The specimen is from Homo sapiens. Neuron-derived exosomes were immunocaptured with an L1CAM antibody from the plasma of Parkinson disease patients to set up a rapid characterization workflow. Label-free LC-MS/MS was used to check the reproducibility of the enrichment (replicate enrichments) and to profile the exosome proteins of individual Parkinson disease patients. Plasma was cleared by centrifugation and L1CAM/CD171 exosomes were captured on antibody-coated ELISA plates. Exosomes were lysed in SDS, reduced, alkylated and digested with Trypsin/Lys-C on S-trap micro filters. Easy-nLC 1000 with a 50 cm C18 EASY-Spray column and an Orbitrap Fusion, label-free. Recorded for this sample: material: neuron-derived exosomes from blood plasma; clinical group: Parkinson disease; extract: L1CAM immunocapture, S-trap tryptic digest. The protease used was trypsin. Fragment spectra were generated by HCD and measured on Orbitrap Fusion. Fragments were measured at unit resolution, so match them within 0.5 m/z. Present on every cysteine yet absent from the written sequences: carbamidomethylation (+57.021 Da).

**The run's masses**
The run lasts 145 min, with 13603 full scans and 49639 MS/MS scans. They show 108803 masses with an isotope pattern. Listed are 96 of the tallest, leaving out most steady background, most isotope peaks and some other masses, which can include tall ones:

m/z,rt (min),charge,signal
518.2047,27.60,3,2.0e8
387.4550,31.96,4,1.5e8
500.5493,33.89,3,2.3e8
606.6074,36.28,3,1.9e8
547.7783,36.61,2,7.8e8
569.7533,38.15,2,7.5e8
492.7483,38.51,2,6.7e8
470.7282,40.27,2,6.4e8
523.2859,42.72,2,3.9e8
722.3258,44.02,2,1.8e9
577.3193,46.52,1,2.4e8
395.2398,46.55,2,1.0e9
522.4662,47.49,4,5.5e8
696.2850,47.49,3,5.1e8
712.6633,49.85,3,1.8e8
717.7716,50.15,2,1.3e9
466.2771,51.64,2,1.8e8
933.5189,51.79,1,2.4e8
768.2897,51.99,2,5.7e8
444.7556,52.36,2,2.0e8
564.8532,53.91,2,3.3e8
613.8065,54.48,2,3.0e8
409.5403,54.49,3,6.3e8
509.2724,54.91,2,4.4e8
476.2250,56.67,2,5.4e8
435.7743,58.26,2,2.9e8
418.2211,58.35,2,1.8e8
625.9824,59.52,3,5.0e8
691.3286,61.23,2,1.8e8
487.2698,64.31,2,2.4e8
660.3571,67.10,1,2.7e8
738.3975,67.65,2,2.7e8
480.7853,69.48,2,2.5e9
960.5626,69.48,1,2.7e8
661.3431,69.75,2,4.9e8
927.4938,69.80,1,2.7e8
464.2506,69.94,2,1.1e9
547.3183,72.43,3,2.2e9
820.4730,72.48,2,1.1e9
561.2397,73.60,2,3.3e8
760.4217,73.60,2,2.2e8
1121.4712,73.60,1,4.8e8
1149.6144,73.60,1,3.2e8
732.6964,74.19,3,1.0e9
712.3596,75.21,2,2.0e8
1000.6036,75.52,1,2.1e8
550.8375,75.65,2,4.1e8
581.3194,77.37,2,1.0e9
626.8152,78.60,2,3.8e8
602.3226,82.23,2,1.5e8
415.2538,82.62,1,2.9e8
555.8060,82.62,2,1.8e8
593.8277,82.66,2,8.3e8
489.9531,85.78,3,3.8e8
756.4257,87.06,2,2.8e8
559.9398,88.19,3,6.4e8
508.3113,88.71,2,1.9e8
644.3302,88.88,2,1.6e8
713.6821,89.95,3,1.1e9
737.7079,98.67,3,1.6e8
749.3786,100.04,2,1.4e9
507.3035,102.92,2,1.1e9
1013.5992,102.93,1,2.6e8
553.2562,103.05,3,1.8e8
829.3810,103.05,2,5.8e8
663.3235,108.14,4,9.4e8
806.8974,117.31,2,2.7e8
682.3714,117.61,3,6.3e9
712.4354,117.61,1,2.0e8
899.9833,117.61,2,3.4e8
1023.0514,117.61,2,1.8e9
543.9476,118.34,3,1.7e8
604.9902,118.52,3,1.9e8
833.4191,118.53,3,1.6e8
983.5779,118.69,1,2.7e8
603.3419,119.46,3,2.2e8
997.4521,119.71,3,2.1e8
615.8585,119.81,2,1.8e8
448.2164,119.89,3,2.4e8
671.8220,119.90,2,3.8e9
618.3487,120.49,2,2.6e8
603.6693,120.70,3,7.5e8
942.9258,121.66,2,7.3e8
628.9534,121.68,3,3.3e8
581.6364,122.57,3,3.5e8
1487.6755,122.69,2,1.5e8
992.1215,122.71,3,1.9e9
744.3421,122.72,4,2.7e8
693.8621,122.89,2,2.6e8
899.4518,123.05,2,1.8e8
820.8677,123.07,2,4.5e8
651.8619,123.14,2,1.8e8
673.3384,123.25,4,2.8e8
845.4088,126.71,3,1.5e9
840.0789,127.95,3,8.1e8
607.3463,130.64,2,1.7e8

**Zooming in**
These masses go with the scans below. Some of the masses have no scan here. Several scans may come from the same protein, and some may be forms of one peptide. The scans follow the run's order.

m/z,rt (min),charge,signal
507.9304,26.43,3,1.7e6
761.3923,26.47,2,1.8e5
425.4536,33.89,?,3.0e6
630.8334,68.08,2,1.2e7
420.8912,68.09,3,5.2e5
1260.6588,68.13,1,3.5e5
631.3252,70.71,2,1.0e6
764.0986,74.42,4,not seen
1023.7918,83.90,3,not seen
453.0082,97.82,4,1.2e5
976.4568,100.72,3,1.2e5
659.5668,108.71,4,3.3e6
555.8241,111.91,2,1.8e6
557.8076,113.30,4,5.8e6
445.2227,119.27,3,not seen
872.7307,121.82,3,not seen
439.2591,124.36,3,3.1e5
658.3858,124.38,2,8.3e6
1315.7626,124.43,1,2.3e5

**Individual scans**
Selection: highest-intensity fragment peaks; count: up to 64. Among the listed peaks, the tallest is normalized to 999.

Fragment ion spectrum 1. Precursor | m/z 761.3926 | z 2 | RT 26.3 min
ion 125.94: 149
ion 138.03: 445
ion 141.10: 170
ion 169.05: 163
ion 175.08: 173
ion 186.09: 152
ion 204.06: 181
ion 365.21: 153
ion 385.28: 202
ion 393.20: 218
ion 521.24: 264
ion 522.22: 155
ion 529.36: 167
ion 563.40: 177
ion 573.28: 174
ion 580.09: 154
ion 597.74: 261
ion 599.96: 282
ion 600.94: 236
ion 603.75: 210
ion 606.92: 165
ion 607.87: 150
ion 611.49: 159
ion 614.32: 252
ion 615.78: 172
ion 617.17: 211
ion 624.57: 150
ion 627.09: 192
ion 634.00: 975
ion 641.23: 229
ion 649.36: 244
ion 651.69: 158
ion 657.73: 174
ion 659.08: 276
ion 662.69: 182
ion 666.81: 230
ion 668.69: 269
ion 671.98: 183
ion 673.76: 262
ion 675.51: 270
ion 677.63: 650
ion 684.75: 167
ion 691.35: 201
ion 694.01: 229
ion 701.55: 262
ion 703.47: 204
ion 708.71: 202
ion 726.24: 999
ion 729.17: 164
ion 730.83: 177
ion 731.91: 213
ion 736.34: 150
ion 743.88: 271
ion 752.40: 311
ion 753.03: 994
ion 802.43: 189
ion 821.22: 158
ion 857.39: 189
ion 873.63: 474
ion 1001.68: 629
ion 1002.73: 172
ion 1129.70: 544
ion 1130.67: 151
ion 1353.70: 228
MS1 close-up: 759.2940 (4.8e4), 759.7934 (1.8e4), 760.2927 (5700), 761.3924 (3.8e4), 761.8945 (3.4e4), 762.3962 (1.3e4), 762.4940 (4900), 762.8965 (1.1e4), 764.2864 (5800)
Rank 1: APSHQQATTAGSPLR [high, 99%]
What each peak is:
ion	m/z
a2	141.10
b2	169.05
y1	175.08
a4	365.21
y3	385.28
b4	393.20
b5	521.24
y5	529.36
y12++	634.00
b6	649.36
y13++	677.63
y7	701.55
b7-NH3	703.47
y14++	726.24
precursor-H2O++	752.40
y8	802.43
y9	873.63
y10	1001.68
y10 13C	1002.73
y11	1129.70
y11 13C	1130.67
y13	1353.70

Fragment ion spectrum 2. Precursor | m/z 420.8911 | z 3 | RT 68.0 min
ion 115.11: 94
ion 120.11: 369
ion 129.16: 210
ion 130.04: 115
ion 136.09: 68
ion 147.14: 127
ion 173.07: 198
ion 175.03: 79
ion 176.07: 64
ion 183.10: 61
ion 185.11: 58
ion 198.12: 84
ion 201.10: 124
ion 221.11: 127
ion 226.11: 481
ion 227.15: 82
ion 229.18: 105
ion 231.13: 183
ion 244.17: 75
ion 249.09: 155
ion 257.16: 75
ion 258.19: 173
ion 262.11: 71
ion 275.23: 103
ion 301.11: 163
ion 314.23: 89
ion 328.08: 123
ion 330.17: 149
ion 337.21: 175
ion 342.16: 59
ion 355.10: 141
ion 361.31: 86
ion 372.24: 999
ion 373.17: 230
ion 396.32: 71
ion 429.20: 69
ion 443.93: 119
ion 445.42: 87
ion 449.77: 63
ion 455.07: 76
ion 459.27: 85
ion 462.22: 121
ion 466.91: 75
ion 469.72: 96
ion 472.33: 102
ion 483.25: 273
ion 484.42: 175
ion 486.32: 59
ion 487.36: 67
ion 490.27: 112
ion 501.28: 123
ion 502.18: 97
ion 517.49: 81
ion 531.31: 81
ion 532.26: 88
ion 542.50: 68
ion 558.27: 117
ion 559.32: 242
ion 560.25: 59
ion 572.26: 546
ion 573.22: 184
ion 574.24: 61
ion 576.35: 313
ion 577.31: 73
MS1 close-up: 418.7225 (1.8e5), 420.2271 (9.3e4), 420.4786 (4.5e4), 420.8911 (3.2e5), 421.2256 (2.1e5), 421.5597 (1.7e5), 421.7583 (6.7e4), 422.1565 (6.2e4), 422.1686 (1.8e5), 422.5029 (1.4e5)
Rank 1: FTVNNLAEPQK [high, 99%]
What each peak is:
ion	m/z
imm(F)	120.11
y1-H2O	129.16
y1	147.14
a2	221.11
b2-H2O	231.13
b2	249.09
y2-H2O	257.16
y2-NH3	258.19
y2	275.23
b3-H2O	330.17
y3	372.24
y3 13C	373.17
b8++	445.42
b4	462.22
y4-H2O	483.25
y4	501.28
b5-H2O or b10++	558.27
y5	572.26
y5 13C	573.22
b5	576.35
b5 13C	577.31

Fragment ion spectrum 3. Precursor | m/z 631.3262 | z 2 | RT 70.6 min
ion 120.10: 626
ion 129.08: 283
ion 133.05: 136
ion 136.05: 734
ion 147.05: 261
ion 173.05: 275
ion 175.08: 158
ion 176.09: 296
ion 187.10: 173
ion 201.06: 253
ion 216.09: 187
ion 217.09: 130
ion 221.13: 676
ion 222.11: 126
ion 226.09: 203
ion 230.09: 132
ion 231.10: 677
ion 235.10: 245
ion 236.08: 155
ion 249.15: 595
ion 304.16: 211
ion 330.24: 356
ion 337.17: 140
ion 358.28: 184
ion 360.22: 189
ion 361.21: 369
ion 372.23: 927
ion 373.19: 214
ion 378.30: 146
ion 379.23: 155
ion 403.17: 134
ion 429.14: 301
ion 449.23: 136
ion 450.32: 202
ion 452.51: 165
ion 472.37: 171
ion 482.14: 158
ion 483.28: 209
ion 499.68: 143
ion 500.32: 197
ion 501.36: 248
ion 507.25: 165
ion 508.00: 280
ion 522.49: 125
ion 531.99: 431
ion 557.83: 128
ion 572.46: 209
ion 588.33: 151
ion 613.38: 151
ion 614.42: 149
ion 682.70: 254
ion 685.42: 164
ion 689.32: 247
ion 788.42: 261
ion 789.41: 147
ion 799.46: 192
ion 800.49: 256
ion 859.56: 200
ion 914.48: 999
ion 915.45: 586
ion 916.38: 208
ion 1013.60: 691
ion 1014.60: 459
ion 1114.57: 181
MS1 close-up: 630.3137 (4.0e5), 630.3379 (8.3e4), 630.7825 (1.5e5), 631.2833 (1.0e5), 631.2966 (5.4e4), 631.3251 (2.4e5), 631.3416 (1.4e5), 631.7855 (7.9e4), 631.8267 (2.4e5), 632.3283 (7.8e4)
Against scan 2, this peptide measures about 0.99 Da heavier. The peaks in common include that scan's b2, y1, y3, y4 and y5.
Rank 1: FTVN[Deamidated]NLAEPQK [medium, 70%]; FTVNN[Deamidated]LAEPQK [very low, 30%]
Same sequence; the site is what is uncertain.
What each peak is (first sequence):
ion	m/z
y1-H2O	129.08
y1	147.05
a2	221.13
b2-H2O	231.10
b2	249.15
b3-H2O	330.24
y3	372.23
y3 13C	373.19
y4-H2O	483.28
y4	501.36
y9++	507.25
y10++	557.83
y5	572.46
y6	685.42
y7	799.46
y8	914.48
y8 13C	915.45
y9	1013.60
y9 13C	1014.60
y10	1114.57

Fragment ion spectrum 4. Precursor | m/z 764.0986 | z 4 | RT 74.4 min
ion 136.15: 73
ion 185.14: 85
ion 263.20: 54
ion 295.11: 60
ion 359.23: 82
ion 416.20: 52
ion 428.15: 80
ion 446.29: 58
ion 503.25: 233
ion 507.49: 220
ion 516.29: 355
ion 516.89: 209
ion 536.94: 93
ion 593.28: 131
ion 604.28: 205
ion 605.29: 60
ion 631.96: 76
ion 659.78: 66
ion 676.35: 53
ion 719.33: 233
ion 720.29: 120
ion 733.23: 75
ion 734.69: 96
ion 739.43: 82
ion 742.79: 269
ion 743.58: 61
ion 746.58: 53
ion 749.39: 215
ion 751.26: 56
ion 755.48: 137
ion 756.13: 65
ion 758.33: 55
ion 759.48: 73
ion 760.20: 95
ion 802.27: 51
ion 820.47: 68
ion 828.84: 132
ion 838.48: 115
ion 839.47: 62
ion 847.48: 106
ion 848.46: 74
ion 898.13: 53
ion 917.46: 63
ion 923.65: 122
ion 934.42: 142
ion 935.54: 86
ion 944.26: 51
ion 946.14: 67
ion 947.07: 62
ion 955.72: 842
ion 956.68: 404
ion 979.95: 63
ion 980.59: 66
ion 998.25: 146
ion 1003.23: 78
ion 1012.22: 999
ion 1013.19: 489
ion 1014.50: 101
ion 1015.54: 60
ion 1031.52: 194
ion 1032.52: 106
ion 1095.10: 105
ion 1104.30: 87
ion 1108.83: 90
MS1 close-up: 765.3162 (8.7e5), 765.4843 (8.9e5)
Rank 1: [Formyl]-HLSQDTGSPSGMRPWEDLPSQDTGSPSR [very low, 35%]; HLSQDTGSPS[Formyl]GMRPWEDLPSQDTGSPSR [very low, 20%]; HLSQDTGS[Formyl]PSGMRPWEDLPSQDTGSPSR [very low, 15%]; HLS[Formyl]QDTGSPSGMRPWEDLPSQDTGSPSR [very low, 10%]
Same sequence; the site is what is uncertain.
What each peak is (first sequence):
ion	m/z
y3	359.23
b8++ or y4-H2O	428.15
y4	446.29
y5	503.25
y10++	516.29
y6	604.28
y6 13C	605.29
y7	719.33
y7 13C	720.29
b7-H2O	749.39
y8	847.48
y8 13C	848.46
b16++	898.13
y9-NH3	917.46
y9	934.42
y9 13C	935.54
b17++	955.72
y17++	979.95
b18++	1012.22
y10-NH3	1014.50
y10-NH3 13C	1015.54
y10	1031.52
y10 13C	1032.52
b20-H2O++	1095.10
b20++	1104.30

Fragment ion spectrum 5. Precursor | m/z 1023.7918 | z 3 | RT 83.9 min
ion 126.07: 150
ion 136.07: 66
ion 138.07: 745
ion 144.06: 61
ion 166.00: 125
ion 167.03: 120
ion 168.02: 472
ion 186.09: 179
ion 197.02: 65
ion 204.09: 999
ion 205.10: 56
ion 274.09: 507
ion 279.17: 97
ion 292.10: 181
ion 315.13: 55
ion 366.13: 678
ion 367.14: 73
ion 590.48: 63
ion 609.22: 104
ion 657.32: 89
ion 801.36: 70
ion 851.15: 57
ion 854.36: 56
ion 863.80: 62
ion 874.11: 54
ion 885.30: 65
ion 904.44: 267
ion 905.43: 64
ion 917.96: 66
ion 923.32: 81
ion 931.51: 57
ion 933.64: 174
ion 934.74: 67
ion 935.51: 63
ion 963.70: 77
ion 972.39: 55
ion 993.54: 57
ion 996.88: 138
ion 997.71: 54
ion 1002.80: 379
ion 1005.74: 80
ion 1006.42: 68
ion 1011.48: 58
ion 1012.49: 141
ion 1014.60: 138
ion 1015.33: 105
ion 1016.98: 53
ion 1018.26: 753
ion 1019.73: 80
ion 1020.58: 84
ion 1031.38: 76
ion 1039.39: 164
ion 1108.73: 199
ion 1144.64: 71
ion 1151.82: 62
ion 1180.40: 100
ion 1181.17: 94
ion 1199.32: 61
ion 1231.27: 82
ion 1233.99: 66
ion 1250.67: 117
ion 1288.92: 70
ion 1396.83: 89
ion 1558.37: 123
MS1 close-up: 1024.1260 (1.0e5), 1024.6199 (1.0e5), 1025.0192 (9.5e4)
Rank 1: [Formyl]-HLSQDTGSPSGM[Oxidation]RPWEDLPSQDTGSPSR [very low, 35%]
What each peak is:
ion	m/z
a1	138.07
b1	166.00
b2	279.17
b3	366.13
b3 13C	367.14
b5	609.22
b8	854.36
b25+++	904.44
a9	923.32
b17++	963.70
y10	1031.38
y20++	1108.73
y11	1144.64
y22++	1180.40
y23++	1231.27
y24++	1288.92

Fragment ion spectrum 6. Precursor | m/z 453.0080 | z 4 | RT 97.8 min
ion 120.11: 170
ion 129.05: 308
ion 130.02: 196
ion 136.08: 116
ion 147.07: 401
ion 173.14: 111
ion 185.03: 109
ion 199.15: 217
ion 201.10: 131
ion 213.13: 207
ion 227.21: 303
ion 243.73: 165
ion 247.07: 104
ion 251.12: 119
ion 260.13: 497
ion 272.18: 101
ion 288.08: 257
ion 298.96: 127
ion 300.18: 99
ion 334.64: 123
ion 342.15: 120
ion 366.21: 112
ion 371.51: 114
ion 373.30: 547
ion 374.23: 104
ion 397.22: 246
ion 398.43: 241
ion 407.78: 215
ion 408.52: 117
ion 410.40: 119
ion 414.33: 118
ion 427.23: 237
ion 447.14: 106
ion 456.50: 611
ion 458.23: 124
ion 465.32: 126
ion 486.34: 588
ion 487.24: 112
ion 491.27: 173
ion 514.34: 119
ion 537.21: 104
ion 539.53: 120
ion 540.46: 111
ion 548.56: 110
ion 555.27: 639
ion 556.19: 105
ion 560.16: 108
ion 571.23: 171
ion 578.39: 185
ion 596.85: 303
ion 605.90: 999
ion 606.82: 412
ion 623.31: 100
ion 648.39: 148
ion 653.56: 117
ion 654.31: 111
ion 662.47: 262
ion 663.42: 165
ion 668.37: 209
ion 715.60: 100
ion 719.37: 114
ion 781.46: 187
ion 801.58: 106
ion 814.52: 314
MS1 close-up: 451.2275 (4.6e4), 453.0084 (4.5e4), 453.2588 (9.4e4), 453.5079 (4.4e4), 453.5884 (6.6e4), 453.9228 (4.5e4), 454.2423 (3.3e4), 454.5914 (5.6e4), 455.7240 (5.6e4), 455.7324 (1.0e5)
Rank 1: MRPWKDPPSDLLLLK [high, 99%]
What each peak is:
ion	m/z
y1-H2O	129.05
y1	147.07
y2	260.13
b2	288.08
y3	373.30
y3 13C	374.23
b7++	456.50
y4	486.34
y4 13C	487.24
b4	571.23
b10-H2O++	596.85
b10++	605.90
b11++	662.47
b12++	719.37
b6	814.52

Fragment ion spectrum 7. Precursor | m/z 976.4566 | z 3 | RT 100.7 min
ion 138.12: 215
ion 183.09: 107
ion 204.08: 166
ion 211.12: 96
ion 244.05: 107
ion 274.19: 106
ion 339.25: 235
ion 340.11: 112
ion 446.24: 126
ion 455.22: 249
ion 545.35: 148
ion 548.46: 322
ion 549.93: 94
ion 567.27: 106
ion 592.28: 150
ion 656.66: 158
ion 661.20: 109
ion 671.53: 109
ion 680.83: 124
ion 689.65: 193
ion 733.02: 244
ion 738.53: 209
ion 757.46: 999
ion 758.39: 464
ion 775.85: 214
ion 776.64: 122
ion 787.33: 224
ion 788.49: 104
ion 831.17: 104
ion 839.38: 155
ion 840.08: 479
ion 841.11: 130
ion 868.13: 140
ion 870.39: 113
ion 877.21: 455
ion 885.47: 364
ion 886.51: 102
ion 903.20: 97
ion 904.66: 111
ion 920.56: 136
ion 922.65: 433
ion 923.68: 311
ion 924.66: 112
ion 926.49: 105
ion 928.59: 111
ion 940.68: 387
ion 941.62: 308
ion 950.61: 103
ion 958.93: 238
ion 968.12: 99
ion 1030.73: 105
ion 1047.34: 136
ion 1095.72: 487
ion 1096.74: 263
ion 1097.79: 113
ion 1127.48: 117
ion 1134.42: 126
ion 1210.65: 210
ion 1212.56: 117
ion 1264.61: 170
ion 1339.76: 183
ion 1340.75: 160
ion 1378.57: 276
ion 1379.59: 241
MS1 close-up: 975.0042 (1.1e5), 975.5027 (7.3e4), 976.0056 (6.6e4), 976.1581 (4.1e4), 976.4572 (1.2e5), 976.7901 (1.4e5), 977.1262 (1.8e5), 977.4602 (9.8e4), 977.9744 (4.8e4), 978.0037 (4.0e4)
Rank 1: SSTAEHSSPYSEDPIEDPLQPDVTGIR [fairly high, 90%]
What each peak is:
ion	m/z
y4	446.24
y5	545.35
y10++	548.46
b13-H2O++	680.83
b14++	738.53
y7	757.46
y7 13C	758.39
y14++	775.85
b8	787.33
b8 13C	788.49
y8	885.47
y8 13C	886.51
y17++	940.68
b10	1047.34
y10	1095.72
y10 13C	1096.74
b11 or b21++	1134.42
y11	1210.65
y12	1339.76
y12 13C	1340.75
b13	1378.57
b13 13C	1379.59

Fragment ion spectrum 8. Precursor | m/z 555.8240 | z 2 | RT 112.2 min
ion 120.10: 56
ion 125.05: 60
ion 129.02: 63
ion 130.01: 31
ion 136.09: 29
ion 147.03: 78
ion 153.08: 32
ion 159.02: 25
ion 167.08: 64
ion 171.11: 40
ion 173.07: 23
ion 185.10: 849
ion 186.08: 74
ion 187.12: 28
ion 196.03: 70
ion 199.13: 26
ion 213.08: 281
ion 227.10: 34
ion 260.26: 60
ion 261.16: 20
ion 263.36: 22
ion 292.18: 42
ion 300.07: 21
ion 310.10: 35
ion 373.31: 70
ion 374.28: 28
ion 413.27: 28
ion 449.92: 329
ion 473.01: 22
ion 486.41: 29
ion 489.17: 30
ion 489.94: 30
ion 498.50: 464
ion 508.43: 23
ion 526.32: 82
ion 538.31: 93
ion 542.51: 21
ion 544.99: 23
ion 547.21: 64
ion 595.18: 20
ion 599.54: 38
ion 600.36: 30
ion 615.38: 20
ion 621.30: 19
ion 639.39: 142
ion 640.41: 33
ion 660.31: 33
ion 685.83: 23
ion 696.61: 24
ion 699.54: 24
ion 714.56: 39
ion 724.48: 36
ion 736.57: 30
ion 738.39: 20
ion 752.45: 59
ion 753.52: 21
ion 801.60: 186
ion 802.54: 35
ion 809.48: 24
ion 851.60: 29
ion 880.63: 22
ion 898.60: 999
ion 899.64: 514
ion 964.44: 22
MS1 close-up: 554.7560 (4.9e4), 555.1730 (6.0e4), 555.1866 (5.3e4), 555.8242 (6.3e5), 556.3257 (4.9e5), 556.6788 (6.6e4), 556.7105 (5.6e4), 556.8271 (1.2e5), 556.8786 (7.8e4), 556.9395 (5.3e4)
Relative to scan 6, this peptide measures about 698.37 Da lighter. Shared peaks include that scan's y2, y3 and y4.
Rank 1: DPPSDLLLLK [high, 99%]
What each peak is:
ion	m/z
a2	185.10
b2	213.08
y2	260.26
b3-H2O	292.18
b3	310.10
y3	373.31
y8++	449.92
y4	486.41
y9++	498.50
y5	599.54
y6-H2O	696.61
y6	714.56
b7	738.39
y7	801.60
y7 13C	802.54
b8	851.60
y8-H2O	880.63
y8	898.60
y8 13C	899.64

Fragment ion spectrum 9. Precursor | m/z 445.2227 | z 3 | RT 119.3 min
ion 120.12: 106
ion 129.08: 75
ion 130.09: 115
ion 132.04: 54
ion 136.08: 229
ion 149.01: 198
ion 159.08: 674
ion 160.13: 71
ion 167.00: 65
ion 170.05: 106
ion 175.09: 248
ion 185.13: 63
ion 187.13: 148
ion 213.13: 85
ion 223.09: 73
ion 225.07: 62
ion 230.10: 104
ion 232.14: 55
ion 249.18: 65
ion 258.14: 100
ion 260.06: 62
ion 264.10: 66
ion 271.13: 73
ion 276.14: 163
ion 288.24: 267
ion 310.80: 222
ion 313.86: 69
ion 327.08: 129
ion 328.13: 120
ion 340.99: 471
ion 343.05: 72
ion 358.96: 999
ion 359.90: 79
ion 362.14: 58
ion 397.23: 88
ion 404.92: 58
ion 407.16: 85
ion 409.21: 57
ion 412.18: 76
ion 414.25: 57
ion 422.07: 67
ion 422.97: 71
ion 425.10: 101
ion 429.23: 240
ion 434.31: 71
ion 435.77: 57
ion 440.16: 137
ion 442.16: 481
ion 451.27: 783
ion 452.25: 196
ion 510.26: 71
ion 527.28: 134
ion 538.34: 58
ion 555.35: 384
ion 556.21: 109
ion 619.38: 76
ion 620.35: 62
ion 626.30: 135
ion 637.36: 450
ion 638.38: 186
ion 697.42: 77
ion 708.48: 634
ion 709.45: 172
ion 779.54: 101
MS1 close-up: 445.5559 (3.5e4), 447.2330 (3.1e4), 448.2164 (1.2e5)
Rank 1: DPDNIAAWYLR [high, 99%]
What each peak is:
ion	m/z
imm(Y)	136.08
imm(W)	159.08
y1	175.09
a2	185.13
b2	213.13
y2	288.24
b4-NH3	425.10
b4	442.16
y3	451.27
y3 13C	452.25
b5	555.35
b5 13C	556.21
y4-H2O	619.38
b6	626.30
y4	637.36
y4 13C	638.38
b7	697.42
y5	708.48
y5 13C	709.45
y6	779.54

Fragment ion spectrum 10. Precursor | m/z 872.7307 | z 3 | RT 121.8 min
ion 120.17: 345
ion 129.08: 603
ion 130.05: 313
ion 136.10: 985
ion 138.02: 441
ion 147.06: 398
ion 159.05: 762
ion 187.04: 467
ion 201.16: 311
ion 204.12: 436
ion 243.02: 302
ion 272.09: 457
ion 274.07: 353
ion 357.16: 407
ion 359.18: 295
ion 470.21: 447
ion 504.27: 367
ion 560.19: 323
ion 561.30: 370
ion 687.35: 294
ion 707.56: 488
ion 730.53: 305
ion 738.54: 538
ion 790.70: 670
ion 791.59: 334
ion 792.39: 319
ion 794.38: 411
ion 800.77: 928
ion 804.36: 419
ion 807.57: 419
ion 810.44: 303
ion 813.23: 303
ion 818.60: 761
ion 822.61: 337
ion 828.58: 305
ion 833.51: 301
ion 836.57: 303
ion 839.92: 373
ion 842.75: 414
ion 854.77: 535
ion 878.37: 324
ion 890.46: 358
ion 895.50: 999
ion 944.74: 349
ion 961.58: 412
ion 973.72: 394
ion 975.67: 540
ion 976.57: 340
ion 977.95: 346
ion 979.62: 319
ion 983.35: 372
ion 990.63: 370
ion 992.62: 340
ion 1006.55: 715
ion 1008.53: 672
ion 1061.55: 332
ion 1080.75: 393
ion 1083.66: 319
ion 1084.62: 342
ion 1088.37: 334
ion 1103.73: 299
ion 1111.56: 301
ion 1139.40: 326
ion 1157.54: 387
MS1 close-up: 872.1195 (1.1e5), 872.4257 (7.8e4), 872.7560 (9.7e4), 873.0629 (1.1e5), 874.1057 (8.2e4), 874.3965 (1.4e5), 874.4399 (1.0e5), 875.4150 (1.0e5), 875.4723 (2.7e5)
Rank 1: GESVTVTMDNVGTWMLTSM[Oxidation]NSSPR [fairly high, 90%]
What each peak is:
ion	m/z
imm(W)	159.05
b2	187.04
y2	272.09
b3	274.07
y3	359.18
y5	560.19
y6	707.56
y7	794.38
y8	895.50
y9	1008.53
y10	1139.40

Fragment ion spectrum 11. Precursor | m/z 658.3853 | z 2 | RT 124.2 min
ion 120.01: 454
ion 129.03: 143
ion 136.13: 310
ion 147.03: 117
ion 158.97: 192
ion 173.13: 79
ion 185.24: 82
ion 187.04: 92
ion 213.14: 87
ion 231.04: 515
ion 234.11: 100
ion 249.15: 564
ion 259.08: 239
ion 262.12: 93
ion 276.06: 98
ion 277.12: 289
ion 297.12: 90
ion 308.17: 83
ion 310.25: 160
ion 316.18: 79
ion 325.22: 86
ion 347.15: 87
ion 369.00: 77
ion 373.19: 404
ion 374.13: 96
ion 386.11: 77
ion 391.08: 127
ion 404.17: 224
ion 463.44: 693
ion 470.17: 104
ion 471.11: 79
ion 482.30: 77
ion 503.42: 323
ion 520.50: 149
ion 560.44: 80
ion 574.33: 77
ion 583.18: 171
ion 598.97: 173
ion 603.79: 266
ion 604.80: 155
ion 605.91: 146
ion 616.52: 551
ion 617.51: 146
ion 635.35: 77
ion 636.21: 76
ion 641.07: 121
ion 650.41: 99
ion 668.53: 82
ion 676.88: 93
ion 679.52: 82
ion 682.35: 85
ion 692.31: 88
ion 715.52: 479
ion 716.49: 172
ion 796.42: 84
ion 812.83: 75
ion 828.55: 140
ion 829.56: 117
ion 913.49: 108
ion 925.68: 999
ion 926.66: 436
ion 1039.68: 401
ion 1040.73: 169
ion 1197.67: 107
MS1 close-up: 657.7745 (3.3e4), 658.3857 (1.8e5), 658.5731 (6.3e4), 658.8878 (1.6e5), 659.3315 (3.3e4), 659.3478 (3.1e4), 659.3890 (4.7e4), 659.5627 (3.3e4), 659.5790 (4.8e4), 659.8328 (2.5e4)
Rank 1: EFNPLVIVGLSK [high, 99%]
What each peak is:
ion	m/z
imm(F)	120.01
y1	147.03
y2	234.11
a2	249.15
b2-H2O	259.08
b2	277.12
y3	347.15
b3-H2O	373.19
b3	391.08
y4	404.17
y9++	463.44
b4-H2O	470.17
y5	503.42
y10++	520.50
y6	616.52
y6 13C	617.51
b6-H2O	682.35
y7	715.52
y7 13C	716.49
b7-NH3	796.42
y8	828.55
y9	925.68
y9 13C	926.66
y10	1039.68
y10 13C	1040.73

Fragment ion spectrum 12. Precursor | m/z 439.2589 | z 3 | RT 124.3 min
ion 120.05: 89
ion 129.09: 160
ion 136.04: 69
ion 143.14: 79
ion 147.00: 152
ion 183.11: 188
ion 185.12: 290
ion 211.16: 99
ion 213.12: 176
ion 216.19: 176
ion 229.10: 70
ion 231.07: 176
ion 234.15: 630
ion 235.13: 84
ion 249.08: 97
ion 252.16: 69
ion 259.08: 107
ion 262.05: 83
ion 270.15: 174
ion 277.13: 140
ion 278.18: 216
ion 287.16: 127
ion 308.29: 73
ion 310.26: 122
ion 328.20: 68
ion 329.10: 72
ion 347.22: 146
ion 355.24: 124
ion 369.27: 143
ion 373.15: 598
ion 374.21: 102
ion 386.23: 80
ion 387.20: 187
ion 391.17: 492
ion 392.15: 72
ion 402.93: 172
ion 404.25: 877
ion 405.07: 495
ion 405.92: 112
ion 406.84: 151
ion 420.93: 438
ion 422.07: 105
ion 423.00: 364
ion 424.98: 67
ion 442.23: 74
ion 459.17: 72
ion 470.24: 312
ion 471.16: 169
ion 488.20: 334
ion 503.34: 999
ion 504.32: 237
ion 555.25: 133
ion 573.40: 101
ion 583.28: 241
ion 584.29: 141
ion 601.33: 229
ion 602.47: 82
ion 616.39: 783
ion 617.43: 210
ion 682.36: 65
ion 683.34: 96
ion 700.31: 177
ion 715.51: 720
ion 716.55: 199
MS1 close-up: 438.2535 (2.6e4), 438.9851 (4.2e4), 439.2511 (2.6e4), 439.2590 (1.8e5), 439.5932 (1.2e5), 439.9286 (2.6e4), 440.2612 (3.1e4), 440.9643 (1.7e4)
Same neutral mass as scan 11, at another charge and at about the same time. Shared peaks include scan 11's b3, y1, y2, y3, y4, y5, y6 and y7.
Rank 1: EFNPLVIVGLSK [high, 99%]
What each peak is:
ion	m/z
imm(F)	120.05
y1-H2O	129.09
y1	147.00
y2-H2O	216.19
y2	234.15
a2	249.08
y5++	252.16
b2-H2O	259.08
b2	277.13
y3	347.22
b3-H2O	373.15
b3-H2O 13C	374.21
y4-H2O	386.23
y4-NH3	387.20
b3	391.17
b3 13C	392.15
y4	404.25
b4-H2O	470.24
b4	488.20
y5	503.34
y5 13C	504.32
b5-H2O	583.28
b5	601.33
b5 13C	602.47
y6	616.39
y6 13C	617.43
b6-H2O	682.36
b6	700.31
y7	715.51
y7 13C	716.55

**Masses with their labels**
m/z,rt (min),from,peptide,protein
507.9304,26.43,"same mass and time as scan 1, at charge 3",APSHQQATTAGSPLR,F5
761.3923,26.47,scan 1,APSHQQATTAGSPLR,F5
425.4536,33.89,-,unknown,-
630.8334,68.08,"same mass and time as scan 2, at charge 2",FTVNNLAEPQK,F5
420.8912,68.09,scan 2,FTVNNLAEPQK,F5
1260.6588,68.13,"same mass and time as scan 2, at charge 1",FTVNNLAEPQK,F5
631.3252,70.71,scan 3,FTVN[Deamidated]NLAEPQK (site uncertain),F5
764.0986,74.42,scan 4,[Formyl]-HLSQDTGSPSGMRPWEDLPSQDTGSPSR (only a guess),"F5, if the peptide is right"
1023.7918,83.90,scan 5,[Formyl]-HLSQDTGSPSGM[Oxidation]RPWEDLPSQDTGSPSR (only a guess),"F5, if the peptide is right"
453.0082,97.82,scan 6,MRPWKDPPSDLLLLK,F5
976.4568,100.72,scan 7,SSTAEHSSPYSEDPIEDPLQPDVTGIR,F5
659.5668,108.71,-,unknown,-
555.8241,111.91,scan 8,DPPSDLLLLK,F5
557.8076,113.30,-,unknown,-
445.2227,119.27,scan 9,DPDNIAAWYLR,F5
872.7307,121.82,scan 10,GESVTVTMDNVGTWMLTSM[Oxidation]NSSPR,F5
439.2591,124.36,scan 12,EFNPLVIVGLSK,F5
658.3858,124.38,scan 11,EFNPLVIVGLSK,F5
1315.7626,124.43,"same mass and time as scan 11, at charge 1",EFNPLVIVGLSK,F5

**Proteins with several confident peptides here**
- Scans 1, 2, 3, 6, 7, 8, 9, 10, 11 and 12: 8 peptides of Coagulation factor V (F5, P12259). These scans cover residues 648-671, 786-811, 822-848, 921-935, 1506-1517 and 1563-1573 of its 2224 residues. Scans 4 and 5 may belong here too.